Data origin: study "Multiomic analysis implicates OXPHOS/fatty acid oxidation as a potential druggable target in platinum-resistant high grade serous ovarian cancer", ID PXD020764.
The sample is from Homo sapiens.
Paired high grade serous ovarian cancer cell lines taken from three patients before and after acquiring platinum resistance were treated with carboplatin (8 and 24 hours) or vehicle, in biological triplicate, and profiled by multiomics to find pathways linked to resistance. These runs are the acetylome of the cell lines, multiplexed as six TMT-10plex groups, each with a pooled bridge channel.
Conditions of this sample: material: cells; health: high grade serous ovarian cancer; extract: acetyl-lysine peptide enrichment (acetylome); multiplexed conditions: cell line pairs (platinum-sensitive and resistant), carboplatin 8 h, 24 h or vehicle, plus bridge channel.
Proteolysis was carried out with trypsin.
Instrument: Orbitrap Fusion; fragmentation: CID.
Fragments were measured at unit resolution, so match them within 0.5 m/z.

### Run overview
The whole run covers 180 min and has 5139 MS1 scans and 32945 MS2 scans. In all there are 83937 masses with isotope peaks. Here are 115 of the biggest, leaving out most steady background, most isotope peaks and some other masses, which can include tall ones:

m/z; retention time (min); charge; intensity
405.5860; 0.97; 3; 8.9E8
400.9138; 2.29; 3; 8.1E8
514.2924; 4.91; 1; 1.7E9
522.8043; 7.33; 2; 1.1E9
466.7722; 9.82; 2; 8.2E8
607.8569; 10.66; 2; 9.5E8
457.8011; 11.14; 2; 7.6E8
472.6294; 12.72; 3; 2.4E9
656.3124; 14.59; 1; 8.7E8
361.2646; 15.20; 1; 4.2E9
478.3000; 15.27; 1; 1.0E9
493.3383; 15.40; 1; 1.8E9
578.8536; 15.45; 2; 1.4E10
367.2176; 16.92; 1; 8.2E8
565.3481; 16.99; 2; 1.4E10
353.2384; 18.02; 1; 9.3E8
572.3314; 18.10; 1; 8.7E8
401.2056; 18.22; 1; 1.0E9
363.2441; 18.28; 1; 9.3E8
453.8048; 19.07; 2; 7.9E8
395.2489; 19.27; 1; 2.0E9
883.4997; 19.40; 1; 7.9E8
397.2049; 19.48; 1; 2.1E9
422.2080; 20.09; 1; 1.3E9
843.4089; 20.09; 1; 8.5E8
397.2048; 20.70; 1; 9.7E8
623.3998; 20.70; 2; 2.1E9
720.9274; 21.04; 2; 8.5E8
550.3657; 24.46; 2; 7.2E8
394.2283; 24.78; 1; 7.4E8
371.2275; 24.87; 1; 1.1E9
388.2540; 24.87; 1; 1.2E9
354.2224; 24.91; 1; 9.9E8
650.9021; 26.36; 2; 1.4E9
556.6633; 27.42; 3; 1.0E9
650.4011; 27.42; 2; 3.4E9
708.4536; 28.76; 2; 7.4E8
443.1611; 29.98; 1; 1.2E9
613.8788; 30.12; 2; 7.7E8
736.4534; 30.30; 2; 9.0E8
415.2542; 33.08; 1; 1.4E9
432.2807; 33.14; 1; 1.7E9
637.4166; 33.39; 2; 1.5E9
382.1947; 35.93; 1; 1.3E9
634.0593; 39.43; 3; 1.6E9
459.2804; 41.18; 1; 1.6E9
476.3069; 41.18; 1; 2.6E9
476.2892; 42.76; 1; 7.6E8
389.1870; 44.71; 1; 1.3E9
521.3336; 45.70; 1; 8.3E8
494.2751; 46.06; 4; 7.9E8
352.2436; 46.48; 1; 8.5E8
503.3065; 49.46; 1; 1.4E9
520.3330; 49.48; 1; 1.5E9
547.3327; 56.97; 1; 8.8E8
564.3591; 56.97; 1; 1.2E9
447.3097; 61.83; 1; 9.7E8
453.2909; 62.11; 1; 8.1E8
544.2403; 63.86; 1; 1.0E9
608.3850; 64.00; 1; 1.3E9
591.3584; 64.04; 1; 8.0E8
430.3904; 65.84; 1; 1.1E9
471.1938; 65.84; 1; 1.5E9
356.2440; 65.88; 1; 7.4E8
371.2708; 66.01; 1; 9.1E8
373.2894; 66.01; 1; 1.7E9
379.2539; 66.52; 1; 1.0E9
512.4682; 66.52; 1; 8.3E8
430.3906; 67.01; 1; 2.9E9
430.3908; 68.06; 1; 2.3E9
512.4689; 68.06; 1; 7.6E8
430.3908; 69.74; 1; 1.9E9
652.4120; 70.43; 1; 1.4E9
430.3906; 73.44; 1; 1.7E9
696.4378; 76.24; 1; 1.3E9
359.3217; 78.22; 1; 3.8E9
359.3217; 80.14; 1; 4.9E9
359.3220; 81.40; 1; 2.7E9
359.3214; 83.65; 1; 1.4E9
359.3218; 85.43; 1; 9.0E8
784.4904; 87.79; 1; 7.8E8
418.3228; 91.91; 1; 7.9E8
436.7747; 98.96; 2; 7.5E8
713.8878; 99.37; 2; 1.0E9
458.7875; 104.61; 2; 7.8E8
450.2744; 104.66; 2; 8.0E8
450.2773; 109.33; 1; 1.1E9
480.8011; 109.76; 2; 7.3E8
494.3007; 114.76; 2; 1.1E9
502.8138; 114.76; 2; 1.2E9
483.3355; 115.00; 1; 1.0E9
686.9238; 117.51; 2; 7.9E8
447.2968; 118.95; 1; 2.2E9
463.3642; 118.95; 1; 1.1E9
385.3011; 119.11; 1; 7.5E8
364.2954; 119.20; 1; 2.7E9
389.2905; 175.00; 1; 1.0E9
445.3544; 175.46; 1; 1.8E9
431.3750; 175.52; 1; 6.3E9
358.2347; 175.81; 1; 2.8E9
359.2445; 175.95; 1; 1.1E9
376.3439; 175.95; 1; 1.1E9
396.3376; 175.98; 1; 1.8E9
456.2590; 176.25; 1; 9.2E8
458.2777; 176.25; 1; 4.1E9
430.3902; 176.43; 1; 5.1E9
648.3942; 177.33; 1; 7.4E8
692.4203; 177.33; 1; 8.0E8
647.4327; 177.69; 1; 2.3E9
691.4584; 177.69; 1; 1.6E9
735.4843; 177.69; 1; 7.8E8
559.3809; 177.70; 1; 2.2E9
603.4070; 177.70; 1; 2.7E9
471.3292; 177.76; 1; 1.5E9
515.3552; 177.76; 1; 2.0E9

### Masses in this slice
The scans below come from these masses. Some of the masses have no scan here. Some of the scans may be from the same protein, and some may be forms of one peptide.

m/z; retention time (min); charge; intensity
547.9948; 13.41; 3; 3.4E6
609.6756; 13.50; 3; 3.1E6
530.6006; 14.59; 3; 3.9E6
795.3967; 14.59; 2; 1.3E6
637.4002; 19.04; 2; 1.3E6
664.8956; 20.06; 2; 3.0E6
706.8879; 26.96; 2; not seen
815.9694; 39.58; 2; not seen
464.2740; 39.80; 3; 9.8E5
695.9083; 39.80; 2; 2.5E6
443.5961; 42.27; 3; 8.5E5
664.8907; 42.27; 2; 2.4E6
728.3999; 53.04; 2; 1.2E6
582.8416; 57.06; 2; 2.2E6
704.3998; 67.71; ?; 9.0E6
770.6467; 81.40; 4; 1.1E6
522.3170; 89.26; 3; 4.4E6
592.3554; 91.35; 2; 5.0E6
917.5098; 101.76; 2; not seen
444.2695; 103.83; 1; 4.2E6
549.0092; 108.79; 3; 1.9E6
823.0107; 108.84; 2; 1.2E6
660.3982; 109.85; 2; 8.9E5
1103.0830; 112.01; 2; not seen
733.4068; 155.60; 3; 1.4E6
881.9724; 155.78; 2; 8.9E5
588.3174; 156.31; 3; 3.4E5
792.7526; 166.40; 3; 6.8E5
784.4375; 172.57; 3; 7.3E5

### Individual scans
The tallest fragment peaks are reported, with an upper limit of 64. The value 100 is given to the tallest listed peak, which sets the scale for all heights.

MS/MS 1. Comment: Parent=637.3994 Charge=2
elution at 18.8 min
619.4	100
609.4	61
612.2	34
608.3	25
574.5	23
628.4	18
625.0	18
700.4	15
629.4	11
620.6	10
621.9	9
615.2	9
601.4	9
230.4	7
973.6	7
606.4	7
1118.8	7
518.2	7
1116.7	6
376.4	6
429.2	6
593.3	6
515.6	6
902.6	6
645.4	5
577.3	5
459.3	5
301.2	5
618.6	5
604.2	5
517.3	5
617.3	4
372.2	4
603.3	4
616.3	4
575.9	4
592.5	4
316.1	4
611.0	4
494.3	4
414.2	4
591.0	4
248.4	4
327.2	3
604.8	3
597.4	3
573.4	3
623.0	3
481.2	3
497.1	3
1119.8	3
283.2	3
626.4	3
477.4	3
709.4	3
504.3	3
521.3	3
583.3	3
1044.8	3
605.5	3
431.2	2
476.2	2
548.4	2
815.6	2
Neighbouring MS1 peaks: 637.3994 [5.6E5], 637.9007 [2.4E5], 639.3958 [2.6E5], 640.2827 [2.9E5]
Top candidate: [TMT6plex]-AASK[Acetyl]APTK[TMT6plex]
Estimated probability: 99%
Protein: Histone H1.0 (H1-0, P07305)
What each peak is:
ion	m/z
b1	301.2
b2	372.2
y1	376.4
a3	431.2
y2	477.4
y3	574.5
a4	601.4
y4	645.4
b5	700.4
y6	902.6
y7	973.6

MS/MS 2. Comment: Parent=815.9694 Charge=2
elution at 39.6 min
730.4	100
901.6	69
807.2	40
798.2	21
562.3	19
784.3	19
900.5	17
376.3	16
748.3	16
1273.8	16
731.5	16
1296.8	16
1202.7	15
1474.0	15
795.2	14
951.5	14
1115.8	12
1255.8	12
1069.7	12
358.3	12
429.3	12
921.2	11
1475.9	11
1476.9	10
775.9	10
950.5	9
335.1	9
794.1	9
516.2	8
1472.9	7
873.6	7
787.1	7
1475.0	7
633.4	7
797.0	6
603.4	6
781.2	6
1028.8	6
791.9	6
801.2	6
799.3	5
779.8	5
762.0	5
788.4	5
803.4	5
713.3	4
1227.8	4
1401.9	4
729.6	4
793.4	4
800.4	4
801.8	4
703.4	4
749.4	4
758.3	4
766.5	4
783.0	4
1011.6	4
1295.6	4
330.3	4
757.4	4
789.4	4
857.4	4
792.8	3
Top candidate: [TMT6plex]-QASSQK[Acetyl]PAWK[TMT6plex]
Estimated probability: 99%
Protein: Integrin-linked kinase-associated serine/threonine phosphatase 2C (ILKAP, Q9H0C8)
What each peak is:
ion	m/z
a1	330.3
b1	358.3
y1	376.3
b2	429.3
y2	562.3
b4	603.4
y3	633.4
a5	703.4
y4	730.4
b5	731.5
parent-H2O(2+)	807.2
a6	873.6
y5	900.5
b6	901.6
y6-NH3	1011.6
b8	1069.7
y7	1115.8
y8	1202.7
a9	1227.8
b9 or y9-H2O	1255.8
y9	1273.8

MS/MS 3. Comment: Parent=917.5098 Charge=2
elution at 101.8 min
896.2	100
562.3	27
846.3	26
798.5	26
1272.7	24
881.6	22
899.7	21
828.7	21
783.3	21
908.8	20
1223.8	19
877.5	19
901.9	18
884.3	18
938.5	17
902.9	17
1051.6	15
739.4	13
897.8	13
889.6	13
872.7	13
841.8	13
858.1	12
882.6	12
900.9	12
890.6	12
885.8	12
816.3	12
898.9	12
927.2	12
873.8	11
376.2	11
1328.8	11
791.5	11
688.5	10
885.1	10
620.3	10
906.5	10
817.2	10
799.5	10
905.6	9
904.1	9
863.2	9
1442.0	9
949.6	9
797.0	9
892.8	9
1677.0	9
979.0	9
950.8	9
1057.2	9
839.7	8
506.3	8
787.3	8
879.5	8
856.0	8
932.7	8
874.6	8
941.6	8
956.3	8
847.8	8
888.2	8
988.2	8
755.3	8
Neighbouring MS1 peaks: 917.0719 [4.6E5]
Top candidate: [TMT6plex]-YINYIFNDSVK[TMT6plex]
Estimated probability: 99%
Protein: E3 ISG15--protein ligase HERC5 (HERC5, Q9UII4)
What each peak is:
ion	m/z
y1	376.2
b2	506.3
y3	562.3
b3	620.3
a4	755.3
b4	783.3
y5	791.5
b5-NH3	879.5
b5	896.2
y6	938.5
y7	1051.6
b8	1272.7
y9	1328.8

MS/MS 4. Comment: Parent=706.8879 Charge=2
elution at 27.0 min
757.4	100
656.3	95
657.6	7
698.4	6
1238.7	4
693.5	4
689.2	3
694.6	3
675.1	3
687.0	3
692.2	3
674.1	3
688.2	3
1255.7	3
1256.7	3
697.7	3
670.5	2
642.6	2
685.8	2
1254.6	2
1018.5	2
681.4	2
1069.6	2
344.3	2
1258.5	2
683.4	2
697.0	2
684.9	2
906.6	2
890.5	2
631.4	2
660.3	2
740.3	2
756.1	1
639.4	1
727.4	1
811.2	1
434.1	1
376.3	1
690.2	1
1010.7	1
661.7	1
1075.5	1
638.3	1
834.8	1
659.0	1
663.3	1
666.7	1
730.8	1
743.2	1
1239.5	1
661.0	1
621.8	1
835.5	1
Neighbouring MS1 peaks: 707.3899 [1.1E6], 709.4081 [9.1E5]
Top candidate: [TMT6plex]-NQK[Acetyl]DPGVLDR
Estimated probability: 95%
Protein: Protein S100-A11 (S100A11, P31949)
What each peak is:
ion	m/z
b1	344.3
b3	642.6
y6	656.3
b4	757.4
y9	1069.6
b9	1238.7
b9 M+1	1239.5

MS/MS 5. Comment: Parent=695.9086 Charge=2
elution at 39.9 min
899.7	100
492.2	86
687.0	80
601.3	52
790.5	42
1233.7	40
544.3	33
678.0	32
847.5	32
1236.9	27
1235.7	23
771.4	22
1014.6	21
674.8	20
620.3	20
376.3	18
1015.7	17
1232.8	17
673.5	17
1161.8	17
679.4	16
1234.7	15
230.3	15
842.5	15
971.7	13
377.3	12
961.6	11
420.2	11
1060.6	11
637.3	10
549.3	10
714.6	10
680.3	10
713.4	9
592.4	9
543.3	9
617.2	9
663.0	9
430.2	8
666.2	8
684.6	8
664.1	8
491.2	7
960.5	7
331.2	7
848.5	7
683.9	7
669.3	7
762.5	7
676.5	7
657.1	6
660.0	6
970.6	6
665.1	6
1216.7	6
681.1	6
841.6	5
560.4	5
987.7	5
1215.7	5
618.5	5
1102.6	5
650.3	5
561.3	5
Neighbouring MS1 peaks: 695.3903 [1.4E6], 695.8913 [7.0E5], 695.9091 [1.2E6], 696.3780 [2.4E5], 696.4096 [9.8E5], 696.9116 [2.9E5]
Top candidate: [TMT6plex]-FDGAK[Acetyl]GPAK[TMT6plex]
Estimated probability: 99%
Protein: High mobility group protein B3 (HMGB3, O15347)
What each peak is:
ion	m/z
y1	376.3
y2-NH3	430.2
b2	492.2
y3	544.3
b3	549.3
y4	601.3
b4	620.3
parent-H2O(2+)	687.0
a5	762.5
y5	771.4
b5	790.5
y6	842.5
b6	847.5
b6 M+1	848.5
y7	899.7
y8	1014.6

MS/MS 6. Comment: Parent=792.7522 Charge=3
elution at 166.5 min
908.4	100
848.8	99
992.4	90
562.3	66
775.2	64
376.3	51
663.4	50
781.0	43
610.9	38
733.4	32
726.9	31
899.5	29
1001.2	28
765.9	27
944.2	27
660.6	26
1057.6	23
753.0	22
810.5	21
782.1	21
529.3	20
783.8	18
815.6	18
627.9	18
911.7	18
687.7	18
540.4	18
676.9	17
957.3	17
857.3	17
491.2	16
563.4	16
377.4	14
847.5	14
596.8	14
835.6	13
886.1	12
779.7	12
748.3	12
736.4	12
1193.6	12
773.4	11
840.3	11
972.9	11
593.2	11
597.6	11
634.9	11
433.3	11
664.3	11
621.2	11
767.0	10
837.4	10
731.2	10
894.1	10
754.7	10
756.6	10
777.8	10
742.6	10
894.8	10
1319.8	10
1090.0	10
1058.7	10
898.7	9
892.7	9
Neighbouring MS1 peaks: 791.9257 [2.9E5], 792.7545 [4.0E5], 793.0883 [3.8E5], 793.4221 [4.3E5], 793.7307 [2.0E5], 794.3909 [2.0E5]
Top candidate: [TMT6plex]-FPFSENQIC[Carbamidomethyl]LTFTWK[TMT6plex]
Estimated probability: 99%
Protein: Programmed cell death 6-interacting protein (PDCD6IP, Q8WUM4)
What each peak is:
ion	m/z
y1	376.3
y1 M+1	377.4
b7(2+)	540.4
y2	562.3
y2 M+1	563.4
b8(2+)	596.8
y3	663.4
y3 M+1	664.3
b9(2+)	676.9
b10(2+)	733.4
b11-H2O(2+)	775.2
b11(2+)	783.8
y4	810.5
b5	837.4
b12-H2O(2+)	848.8
b13(2+)	908.4

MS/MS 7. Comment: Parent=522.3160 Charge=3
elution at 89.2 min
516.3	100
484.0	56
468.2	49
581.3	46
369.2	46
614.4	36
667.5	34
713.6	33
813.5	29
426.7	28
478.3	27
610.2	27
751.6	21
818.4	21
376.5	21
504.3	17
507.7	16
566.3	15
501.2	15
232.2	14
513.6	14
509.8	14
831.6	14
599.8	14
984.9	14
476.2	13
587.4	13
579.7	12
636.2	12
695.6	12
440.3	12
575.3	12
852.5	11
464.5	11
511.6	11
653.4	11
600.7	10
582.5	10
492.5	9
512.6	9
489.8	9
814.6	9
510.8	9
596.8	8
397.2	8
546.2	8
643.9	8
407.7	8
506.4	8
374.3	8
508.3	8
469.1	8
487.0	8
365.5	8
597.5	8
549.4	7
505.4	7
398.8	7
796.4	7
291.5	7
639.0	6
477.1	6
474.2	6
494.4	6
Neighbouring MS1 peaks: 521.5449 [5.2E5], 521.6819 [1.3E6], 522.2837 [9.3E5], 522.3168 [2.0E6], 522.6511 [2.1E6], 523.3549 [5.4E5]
Top candidate: [TMT6plex]-LAAEVTK[Acetyl]LVHGR
Estimated probability: 99%
Protein: Tyrosine--tRNA ligase, mitochondrial (YARS2, Q9Y2Z4)
What each peak is:
ion	m/z
y2	232.2
y5(2+)	291.5
y3	369.2
y6(2+)	376.5
b6-H2O(2+)	398.8
y7(2+)	426.7
b11(3+)	464.5
y4	468.2
y4 M+1	469.1
y8(2+)	476.2
b7-H2O(2+)	484.0
parent-H2O(3+)	516.3
b8(2+)	549.4
y5	581.3
y5 M+1	582.5
b4	614.4
b10(2+)	667.5
b5	713.6
y6	751.6
y7	852.5

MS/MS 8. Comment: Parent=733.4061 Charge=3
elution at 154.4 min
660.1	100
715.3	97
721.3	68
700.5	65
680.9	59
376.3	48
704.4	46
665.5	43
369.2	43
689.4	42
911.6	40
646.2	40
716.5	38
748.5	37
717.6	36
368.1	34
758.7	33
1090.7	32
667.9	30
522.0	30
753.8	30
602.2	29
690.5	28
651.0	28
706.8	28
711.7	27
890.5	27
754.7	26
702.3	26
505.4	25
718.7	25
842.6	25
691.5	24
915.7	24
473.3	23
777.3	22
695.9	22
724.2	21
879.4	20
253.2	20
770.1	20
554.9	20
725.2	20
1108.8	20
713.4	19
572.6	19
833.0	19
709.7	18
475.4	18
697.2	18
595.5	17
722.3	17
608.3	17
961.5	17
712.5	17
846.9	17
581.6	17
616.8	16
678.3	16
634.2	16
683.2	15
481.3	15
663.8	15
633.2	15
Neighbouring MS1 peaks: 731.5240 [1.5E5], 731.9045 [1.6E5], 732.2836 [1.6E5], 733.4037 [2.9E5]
Top candidate: [TMT6plex]-FAMVVIAEPLQSWQPPR
Estimated probability: 99%
Protein: Plexin-B2 (PLXNB2, O15031)
What each peak is:
ion	m/z
y3	369.2
y9(2+)	554.9
b10(2+)	651.0
b4	678.3
y5	683.2
y12(2+)	711.7
b11(2+)	715.3
b12(2+)	758.7
b5	777.3
b13-H2O(2+)	842.6
b6	890.5
y16(2+)	911.6
b14(2+)	915.7
b7	961.5
b8	1090.7

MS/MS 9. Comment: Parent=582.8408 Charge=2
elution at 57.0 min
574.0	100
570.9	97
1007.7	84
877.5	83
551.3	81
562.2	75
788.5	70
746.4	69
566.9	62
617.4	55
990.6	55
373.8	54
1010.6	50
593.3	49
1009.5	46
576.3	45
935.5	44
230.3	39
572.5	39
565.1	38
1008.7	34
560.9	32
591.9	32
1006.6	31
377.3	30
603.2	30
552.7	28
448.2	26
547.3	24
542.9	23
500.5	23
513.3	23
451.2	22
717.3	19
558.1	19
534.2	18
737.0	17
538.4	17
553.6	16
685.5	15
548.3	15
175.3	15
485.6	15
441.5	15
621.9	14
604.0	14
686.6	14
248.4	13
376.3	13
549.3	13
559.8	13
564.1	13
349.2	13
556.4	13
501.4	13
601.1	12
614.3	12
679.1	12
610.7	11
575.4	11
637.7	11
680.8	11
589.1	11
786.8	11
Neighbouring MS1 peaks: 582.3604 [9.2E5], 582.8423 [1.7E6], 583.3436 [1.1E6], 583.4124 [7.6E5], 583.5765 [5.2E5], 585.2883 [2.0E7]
Top candidate: [TMT6plex]-FAQK[Acetyl]MLR
Estimated probability: 99%
Protein: Large ribosomal subunit protein uL30 (RPL7, P18124)
What each peak is:
ion	m/z
y1	175.3
a1	349.2
b4(2+)	373.8
b1	377.3
b2	448.2
parent-H2O(2+)	574.0
b3	576.3
y5	717.3
b4	746.4
y6	788.5
b5	877.5
b6	990.6

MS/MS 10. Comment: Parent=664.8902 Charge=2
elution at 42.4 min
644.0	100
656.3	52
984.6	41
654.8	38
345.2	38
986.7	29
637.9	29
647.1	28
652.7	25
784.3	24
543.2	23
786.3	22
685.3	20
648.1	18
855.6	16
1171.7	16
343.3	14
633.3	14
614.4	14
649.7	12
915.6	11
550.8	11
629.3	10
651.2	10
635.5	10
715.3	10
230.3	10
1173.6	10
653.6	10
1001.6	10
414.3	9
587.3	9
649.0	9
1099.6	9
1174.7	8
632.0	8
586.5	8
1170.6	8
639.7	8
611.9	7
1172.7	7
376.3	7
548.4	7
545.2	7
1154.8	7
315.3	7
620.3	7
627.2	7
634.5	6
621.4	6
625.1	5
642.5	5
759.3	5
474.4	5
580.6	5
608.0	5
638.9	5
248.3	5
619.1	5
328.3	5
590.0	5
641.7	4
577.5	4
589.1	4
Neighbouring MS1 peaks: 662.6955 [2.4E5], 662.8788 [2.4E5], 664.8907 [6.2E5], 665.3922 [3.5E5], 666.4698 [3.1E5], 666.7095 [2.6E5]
Top candidate: [TMT6plex]-LAEAAVAEK[Acetyl]R
Estimated probability: 99%
Protein: Integrator complex subunit 1 (INTS1, Q8N201)
What each peak is:
ion	m/z
a1	315.3
y2-NH3	328.3
b1	343.3
y2	345.2
b2	414.3
y3	474.4
b3	543.2
y4	545.2
a4	586.5
b4	614.4
y5-NH3	627.2
y5	644.0
parent-H2O(2+)	656.3
b5	685.3
y6	715.3
b6	784.3
y7	786.3
b7	855.6
y8	915.6
b8	984.6
y9	986.7
b9	1154.8

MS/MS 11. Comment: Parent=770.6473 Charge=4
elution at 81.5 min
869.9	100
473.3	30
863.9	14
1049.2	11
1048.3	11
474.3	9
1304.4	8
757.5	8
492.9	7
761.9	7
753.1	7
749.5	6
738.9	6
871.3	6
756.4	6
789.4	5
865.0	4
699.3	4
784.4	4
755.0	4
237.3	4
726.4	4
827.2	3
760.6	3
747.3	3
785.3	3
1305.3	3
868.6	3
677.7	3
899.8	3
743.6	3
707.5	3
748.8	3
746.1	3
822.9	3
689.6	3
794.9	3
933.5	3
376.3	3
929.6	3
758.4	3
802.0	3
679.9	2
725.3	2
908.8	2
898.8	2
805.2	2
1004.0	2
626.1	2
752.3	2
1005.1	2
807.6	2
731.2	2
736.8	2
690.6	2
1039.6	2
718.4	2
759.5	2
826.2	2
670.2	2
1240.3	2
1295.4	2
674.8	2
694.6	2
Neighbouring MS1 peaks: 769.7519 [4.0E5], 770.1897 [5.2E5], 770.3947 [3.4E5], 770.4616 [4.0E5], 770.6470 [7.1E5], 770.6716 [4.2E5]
Top candidate: no peptide assigned

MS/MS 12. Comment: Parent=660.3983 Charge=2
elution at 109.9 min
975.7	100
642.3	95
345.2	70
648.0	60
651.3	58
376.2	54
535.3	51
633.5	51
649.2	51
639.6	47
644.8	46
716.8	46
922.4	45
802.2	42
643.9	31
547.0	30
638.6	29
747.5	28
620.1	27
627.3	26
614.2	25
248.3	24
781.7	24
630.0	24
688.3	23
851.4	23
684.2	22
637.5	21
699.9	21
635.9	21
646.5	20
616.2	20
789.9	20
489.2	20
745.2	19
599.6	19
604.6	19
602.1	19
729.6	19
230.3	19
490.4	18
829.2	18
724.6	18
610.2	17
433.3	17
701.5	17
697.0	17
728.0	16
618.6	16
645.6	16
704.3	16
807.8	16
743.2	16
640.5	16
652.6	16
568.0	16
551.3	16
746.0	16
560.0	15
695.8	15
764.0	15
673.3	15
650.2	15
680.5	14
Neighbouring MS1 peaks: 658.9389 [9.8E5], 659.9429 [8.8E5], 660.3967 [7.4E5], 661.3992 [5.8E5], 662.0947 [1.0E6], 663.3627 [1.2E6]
Top candidate: [TMT6plex]-SERINGGK[TMT6plex] picked at isotope +1
Estimated probability: 30%
Other contenders: [TMT6plex]-LQYLIDLGR, 20%; another sequence or form, 50%
What each peak is for the leading candidate:
ion	m/z
y1	376.2
y2	433.3
parent-H2O(2+)	651.3

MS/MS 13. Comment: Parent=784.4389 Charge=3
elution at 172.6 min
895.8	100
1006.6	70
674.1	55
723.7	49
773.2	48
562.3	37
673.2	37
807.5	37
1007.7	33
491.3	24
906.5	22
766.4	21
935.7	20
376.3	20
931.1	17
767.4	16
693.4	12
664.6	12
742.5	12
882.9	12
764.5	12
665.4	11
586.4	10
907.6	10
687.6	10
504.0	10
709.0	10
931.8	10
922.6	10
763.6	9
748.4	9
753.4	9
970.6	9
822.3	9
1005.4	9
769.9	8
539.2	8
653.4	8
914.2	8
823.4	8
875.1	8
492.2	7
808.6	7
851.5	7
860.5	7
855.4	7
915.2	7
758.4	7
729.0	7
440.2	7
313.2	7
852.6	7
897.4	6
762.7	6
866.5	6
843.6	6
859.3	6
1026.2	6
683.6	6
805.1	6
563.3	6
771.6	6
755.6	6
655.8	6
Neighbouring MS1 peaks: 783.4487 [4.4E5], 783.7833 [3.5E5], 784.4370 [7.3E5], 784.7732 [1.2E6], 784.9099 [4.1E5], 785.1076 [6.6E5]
Top candidate: [TMT6plex]-QIFFGLAPGWVVNMADK[TMT6plex]
Estimated probability: 99%
Protein: Large ribosomal subunit protein uL15m (MRPL15, Q9P015)
What each peak is:
ion	m/z
y1	376.3
y2	491.3
y2 M+1	492.2
y3	562.3
y3 M+1	563.3
y10(2+)	673.2
b10(2+)	674.1
y4	693.4
y11(2+)	709.0
b11(2+)	723.7
b4-NH3	748.4
b12(2+)	773.2
y5	807.5
y5 M+1	808.6
b14(2+)	895.8
y6	906.5
y6 M+1	907.6
b15(2+)	931.1
y7	1005.4
b7	1006.6
b7 M+1	1007.7

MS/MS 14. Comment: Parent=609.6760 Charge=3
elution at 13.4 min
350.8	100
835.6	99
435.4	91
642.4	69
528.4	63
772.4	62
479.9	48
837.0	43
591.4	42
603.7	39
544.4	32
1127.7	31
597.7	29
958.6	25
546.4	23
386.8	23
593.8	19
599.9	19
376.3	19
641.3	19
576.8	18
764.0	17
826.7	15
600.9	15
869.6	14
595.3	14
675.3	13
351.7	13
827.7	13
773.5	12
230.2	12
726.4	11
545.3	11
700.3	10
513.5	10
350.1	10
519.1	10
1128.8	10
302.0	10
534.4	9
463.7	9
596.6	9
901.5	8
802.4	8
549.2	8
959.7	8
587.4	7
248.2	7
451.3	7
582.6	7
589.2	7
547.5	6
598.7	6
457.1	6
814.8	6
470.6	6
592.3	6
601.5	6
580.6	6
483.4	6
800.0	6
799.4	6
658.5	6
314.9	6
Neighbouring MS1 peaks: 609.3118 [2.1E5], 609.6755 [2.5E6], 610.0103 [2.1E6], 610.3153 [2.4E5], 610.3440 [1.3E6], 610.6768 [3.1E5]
Top candidate: [TMT6plex]-RAAGDGGSGPPEK[Acetyl]K[TMT6plex]
Estimated probability: 99%
Protein: E3 ubiquitin-protein ligase BRE1B (RNF40, O75150)
What each peak is:
ion	m/z
b5(2+)	350.8
y1	376.3
y4(2+)	386.8
y5(2+)	435.4
b8(2+)	451.3
b9(2+)	479.9
b3 or b10(2+)	528.4
y2	546.4
y2 M+1	547.5
b11(2+)	576.8
parent-H2O(3+)	603.7
b12(2+) or y11-H2O(2+)	641.3
y3-NH3	658.5
b5	700.3
b13(2+)	726.4
y4	772.4
y4 M+1	773.5
y5	869.6
b8	901.5
b9	958.6
b9 M+1	959.7
y9	1127.7
y9 M+1	1128.8

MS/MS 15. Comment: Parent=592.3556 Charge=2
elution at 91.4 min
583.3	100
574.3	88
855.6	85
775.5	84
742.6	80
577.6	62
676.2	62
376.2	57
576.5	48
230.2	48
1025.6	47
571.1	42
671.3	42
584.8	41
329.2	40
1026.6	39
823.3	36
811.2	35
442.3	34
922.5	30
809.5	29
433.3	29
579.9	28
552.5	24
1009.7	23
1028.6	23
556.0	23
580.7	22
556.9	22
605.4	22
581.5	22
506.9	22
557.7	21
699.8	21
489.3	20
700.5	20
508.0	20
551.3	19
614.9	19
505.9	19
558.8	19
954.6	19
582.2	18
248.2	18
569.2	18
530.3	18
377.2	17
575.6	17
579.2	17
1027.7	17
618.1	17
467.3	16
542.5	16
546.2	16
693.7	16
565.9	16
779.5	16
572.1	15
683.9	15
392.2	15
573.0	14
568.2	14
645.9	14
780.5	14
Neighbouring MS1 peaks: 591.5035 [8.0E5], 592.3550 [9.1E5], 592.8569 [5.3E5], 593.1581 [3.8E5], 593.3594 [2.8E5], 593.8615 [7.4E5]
Top candidate: [TMT6plex]-VLYAVFSR
Estimated probability: 99%
Protein: Plexin-B2 (PLXNB2, O15031)
What each peak is:
ion	m/z
b1	329.2
y3-NH3	392.2
b2	442.3
a3	577.6
y5	579.2
parent-H2O(2+)	583.3
b3	605.4
b4	676.2
y6	742.6
b5	775.5
y7	855.6
b6	922.5
b7	1009.7

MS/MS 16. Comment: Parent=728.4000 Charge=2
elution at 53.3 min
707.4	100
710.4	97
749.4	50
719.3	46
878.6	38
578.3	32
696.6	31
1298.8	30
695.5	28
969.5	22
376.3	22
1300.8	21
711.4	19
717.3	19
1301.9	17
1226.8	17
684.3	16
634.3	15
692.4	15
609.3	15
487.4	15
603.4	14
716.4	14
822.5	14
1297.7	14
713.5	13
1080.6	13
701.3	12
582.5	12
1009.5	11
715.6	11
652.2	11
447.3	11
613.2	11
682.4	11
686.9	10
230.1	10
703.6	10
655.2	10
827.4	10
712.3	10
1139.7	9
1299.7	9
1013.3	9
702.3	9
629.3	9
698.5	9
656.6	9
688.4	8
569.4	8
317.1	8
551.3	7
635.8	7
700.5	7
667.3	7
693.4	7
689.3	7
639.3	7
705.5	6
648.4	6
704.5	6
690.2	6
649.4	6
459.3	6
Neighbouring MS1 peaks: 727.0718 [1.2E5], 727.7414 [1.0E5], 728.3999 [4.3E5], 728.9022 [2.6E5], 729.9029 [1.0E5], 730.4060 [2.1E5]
Top candidate: [TMT6plex]-SK[Acetyl]FDEMAK[TMT6plex]
Estimated probability: 99%
Protein: High mobility group protein B3 (HMGB3, O15347)
What each peak is:
ion	m/z
b1	317.1
y1	376.3
y2	447.3
a2	459.3
b2	487.4
y3	578.3
b3	634.3
y4	707.4
parent-H2O(2+)	719.3
b4	749.4
y5	822.5
b5	878.6
y6	969.5
b6	1009.5
b7	1080.6
y7	1139.7

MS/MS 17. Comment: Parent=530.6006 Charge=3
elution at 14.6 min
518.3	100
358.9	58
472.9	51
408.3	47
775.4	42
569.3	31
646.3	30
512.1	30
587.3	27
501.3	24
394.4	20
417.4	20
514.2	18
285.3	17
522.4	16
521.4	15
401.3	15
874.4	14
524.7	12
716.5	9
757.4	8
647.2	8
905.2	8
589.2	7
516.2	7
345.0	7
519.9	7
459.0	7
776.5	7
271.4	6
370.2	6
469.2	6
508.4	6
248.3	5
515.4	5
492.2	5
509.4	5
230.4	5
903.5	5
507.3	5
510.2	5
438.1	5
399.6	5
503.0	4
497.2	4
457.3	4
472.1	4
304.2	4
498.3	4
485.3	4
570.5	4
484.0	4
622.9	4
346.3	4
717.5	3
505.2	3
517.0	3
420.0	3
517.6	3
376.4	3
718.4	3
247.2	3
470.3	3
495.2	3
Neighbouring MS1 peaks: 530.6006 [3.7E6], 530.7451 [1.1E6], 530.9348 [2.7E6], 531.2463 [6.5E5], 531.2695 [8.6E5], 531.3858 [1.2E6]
Top candidate: [TMT6plex]-TTHFVEGGDAGNR
Estimated probability: 99%
Protein: Large ribosomal subunit protein uL30 (RPL7, P18124)
What each peak is:
ion	m/z
b3(2+)	285.3
y3	346.3
b4(2+)	358.9
b5(2+)	408.3
y4	417.4
b6(2+)	472.9
b7(2+)	501.3
y5-H2O	514.2
y5-H2O M+1	515.4
parent-H2O(3+)	524.7
b3	569.3
b3 M+1	570.5
b9(2+)	587.3
y6	589.2
b10(2+)	622.9
y7	646.3
y7 M+1	647.2
b4	716.5
b4 M+1	717.5
y8	775.4
y8 M+1	776.5
y9	874.4

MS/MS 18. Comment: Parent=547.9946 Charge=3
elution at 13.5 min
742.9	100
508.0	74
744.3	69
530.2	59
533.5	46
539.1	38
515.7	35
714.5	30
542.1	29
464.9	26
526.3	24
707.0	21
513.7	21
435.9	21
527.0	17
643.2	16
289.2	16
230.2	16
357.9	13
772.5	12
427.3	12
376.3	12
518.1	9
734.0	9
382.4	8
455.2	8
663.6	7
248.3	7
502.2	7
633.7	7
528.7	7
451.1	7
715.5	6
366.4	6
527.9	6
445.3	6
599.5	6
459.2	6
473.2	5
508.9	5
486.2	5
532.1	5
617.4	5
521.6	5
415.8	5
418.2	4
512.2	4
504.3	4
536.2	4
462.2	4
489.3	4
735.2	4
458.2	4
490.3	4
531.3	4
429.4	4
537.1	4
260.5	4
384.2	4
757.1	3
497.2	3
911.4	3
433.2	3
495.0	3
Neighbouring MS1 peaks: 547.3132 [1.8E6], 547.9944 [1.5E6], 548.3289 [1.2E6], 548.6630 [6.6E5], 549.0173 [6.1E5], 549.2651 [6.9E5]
Top candidate: [TMT6plex]-SQTPERPAK[Acetyl]K[TMT6plex]
Estimated probability: 98%
Protein: Nuclear envelope pore membrane protein POM 121 (POM121, Q96HA1) (or a close relative)
What each peak is:
ion	m/z
a1	289.2
y4(2+)	357.9
y1	376.3
y5(2+)	435.9
b2	445.3
b6(2+)	464.9
b7(2+)	513.7
parent-H2O(3+)	542.1
y3	617.4
b4	643.2
y9(2+)	663.6
y4	714.5
y4 M+1	715.5
b5	772.5

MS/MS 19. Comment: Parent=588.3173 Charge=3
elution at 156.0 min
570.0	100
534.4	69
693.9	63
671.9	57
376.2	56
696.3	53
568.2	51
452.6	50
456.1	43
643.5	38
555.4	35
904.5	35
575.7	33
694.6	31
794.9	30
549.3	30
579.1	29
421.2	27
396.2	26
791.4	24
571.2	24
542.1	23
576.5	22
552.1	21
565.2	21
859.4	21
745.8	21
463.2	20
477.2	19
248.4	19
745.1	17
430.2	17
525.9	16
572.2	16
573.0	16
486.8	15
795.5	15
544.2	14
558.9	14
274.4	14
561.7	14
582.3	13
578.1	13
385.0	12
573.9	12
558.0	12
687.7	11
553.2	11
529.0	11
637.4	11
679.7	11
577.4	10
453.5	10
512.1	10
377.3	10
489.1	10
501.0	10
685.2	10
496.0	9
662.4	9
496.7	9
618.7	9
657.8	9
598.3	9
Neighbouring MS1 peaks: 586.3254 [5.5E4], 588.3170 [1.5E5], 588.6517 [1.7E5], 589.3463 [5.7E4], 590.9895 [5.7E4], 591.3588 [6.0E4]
Top candidate: [TMT6plex]-TSPFELYQFFVR
Estimated probability: 99%
Protein: Tyrosine--tRNA ligase, mitochondrial (YARS2, Q9Y2Z4)
What each peak is:
ion	m/z
y3	421.2
y6(2+)	430.2
b6(2+)	452.6
y7(2+)	486.8
b7(2+)	534.4
y4	568.2
parent-H2O(3+)	582.3
b8(2+)	598.3
b4	662.4
b9(2+)	671.9
y5	696.3
b5	791.4
b11(2+)	794.9
y6	859.4
b6	904.5

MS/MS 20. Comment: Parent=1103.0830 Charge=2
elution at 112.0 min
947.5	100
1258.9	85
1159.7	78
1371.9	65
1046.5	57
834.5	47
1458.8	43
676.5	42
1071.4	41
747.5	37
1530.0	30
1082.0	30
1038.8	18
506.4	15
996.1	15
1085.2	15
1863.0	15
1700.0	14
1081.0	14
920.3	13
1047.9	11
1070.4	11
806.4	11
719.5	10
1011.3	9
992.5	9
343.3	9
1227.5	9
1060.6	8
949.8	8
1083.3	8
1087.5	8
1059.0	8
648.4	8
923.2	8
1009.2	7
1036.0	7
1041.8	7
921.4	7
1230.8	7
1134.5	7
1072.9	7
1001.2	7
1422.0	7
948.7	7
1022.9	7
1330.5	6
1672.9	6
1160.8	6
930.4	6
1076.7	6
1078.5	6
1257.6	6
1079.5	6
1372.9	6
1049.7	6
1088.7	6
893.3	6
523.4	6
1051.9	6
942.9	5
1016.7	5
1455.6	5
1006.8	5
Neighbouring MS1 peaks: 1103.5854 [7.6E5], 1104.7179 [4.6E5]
Top candidate: [TMT6plex]-LYK[Acetyl]ASPDLVPMGEWTAR
Estimated probability: 99%
Protein: AP-2 complex subunit alpha-1 (AP2A1, O95782)
What each peak is:
ion	m/z
b1	343.3
b2	506.4
a3	648.4
b3	676.5
y6 or a4	719.5
b4	747.5
b5	834.5
y16-H2O(2+)	923.2
y8-NH3	930.4
y8	947.5
y9	1046.5
y10	1159.7
y10 M+1	1160.8
a9	1230.8
y11-NH3	1257.6
b9	1258.9
y12	1371.9
y12 M+1	1372.9
y13	1458.8
y14	1530.0
b13	1672.9
y15	1700.0
y16	1863.0

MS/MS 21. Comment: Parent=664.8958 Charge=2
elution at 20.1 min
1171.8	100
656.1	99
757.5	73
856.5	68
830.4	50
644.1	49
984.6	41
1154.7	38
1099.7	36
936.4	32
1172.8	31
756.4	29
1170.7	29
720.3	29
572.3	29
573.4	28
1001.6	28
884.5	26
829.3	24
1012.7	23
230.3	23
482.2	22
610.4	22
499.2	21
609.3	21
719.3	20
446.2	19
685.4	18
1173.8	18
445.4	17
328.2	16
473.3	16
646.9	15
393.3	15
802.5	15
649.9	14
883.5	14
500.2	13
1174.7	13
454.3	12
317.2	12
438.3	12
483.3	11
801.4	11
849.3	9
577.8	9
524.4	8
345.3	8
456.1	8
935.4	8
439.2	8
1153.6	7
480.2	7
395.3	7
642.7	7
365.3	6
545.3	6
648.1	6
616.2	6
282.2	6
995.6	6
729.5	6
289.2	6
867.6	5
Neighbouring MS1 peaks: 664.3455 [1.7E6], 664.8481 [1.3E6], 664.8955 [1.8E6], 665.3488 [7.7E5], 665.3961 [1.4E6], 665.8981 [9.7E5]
Top candidate: [TMT6plex]-SQQALVQK[Acetyl]R
Estimated probability: 99%
Protein: ATP synthase peripheral stalk subunit b, mitochondrial (ATP5PB, P24539)
What each peak is:
ion	m/z
a1	289.2
b1	317.2
y2-NH3	328.2
y2	345.3
b2	445.4
y3-NH3	456.1
y3	473.3
a3	545.3
y4	572.3
b3	573.4
parent-H2O(2+)	656.1
y5	685.4
a5	729.5
y6	756.4
b5	757.5
b6	856.5
y7-NH3	867.6
y7	884.5
b7	984.6
y8-NH3	995.6
y8	1012.7
b8	1154.7

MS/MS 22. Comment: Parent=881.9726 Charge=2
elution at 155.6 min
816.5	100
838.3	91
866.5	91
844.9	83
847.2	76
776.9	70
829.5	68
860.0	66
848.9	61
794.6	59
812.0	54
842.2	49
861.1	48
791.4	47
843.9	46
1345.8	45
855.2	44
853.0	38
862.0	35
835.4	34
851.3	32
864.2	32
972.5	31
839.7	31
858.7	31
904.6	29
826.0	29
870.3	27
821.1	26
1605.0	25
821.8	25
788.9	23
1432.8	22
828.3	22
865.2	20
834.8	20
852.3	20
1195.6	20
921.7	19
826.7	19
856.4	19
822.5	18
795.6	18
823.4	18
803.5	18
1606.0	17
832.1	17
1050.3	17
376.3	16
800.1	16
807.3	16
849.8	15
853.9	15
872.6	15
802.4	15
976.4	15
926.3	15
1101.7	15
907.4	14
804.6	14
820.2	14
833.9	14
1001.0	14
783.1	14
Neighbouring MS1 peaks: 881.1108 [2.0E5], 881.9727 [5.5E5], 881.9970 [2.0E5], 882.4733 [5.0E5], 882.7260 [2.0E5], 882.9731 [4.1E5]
Top candidate: [TMT6plex]-TSPFELYQFFVR
Estimated probability: 90%
Protein: Tyrosine--tRNA ligase, mitochondrial (YARS2, Q9Y2Z4)
What each peak is:
ion	m/z
b5	791.4
b6	904.6
y7	972.5
y8	1101.7
b8	1195.6
y10	1345.8
y11	1432.8

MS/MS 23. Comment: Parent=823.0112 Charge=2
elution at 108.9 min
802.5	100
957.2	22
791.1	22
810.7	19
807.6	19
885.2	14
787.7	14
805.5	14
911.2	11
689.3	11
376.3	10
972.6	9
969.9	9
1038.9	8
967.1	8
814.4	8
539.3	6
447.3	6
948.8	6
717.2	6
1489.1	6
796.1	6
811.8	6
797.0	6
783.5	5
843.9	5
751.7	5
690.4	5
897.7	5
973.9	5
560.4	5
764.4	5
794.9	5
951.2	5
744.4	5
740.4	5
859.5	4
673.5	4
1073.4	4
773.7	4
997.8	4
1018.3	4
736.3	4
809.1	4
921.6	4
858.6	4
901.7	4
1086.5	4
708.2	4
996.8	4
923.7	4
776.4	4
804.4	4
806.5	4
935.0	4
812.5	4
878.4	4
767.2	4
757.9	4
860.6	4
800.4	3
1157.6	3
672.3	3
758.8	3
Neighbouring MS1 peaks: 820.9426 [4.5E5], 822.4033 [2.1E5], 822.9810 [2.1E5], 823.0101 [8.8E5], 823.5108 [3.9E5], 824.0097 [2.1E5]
Top candidate: [TMT6plex]-C[Carbamidomethyl]IADLK[Acetyl]LLAK[TMT6plex]
Estimated probability: 99%
Protein: ATP synthase peripheral stalk subunit b, mitochondrial (ATP5PB, P24539)
What each peak is:
ion	m/z
y1	376.3
y2	447.3
y3	560.4
y4	673.5
b4	689.3
b4 M+1	690.4
b5	802.5
b6	972.6

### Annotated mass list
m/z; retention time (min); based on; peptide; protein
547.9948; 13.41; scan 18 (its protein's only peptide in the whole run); [TMT6plex]-SQTPERPAK[Acetyl]K[TMT6plex]; POM121 (or a close relative) (rests on one peptide)
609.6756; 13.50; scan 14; [TMT6plex]-RAAGDGGSGPPEK[Acetyl]K[TMT6plex]; RNF40
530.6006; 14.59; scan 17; [TMT6plex]-TTHFVEGGDAGNR; RPL7
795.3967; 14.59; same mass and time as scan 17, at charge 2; [TMT6plex]-TTHFVEGGDAGNR; RPL7
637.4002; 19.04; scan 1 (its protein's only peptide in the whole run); [TMT6plex]-AASK[Acetyl]APTK[TMT6plex]; H1-0 (rests on one peptide)
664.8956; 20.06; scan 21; [TMT6plex]-SQQALVQK[Acetyl]R; ATP5PB
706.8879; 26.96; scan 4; [TMT6plex]-NQK[Acetyl]DPGVLDR; S100A11
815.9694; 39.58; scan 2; [TMT6plex]-QASSQK[Acetyl]PAWK[TMT6plex]; ILKAP
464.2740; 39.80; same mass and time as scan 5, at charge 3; [TMT6plex]-FDGAK[Acetyl]GPAK[TMT6plex]; HMGB3
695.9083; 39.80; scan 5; [TMT6plex]-FDGAK[Acetyl]GPAK[TMT6plex]; HMGB3
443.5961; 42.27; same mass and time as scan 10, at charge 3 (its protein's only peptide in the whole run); [TMT6plex]-LAEAAVAEK[Acetyl]R; INTS1 (rests on one peptide)
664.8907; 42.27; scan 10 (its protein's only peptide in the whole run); [TMT6plex]-LAEAAVAEK[Acetyl]R; INTS1 (rests on one peptide)
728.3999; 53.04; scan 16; [TMT6plex]-SK[Acetyl]FDEMAK[TMT6plex]; HMGB3
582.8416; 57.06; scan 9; [TMT6plex]-FAQK[Acetyl]MLR; RPL7
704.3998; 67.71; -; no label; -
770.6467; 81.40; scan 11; no label; -
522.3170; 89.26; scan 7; [TMT6plex]-LAAEVTK[Acetyl]LVHGR; YARS2
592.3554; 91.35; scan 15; [TMT6plex]-VLYAVFSR; PLXNB2
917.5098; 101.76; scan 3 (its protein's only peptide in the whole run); [TMT6plex]-YINYIFNDSVK[TMT6plex]; HERC5 (rests on one peptide)
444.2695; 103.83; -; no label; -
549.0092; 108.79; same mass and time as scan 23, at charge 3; [TMT6plex]-C[Carbamidomethyl]IADLK[Acetyl]LLAK[TMT6plex]; ATP5PB
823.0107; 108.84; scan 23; [TMT6plex]-C[Carbamidomethyl]IADLK[Acetyl]LLAK[TMT6plex]; ATP5PB
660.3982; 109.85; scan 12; [TMT6plex]-SERINGGK[TMT6plex] picked at isotope +1 (only a guess); -
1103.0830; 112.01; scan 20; [TMT6plex]-LYK[Acetyl]ASPDLVPMGEWTAR; AP2A1
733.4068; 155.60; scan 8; [TMT6plex]-FAMVVIAEPLQSWQPPR; PLXNB2
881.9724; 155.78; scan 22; [TMT6plex]-TSPFELYQFFVR; YARS2
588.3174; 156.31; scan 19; [TMT6plex]-TSPFELYQFFVR; YARS2
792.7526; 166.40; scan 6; [TMT6plex]-FPFSENQIC[Carbamidomethyl]LTFTWK[TMT6plex]; PDCD6IP
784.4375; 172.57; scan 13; [TMT6plex]-QIFFGLAPGWVVNMADK[TMT6plex]; MRPL15

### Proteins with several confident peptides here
- Scans 5 and 16: 2 peptides of High mobility group protein B3 (HMGB3, O15347). These scans cover residues 58-65 and 166-174 of its 200 residues.
- Scans 7, 19 and 22: 2 peptides of Tyrosine--tRNA ligase, mitochondrial (YARS2, Q9Y2Z4). These scans cover residues 297-308 and 349-360 of its 477 residues.
- Scans 8 and 15: 2 peptides of Plexin-B2 (PLXNB2, O15031). These scans cover residues 292-299 and 1014-1030 of its 1838 residues.
- Scans 9 and 17: 2 peptides of Large ribosomal subunit protein uL30 (RPL7, P18124). These scans cover residues 37-43 and 224-236 of its 248 residues.
- Scans 21 and 23: 2 peptides of ATP synthase peripheral stalk subunit b, mitochondrial (ATP5PB, P24539). These scans cover residues 155-163 and 239-248 of its 256 residues.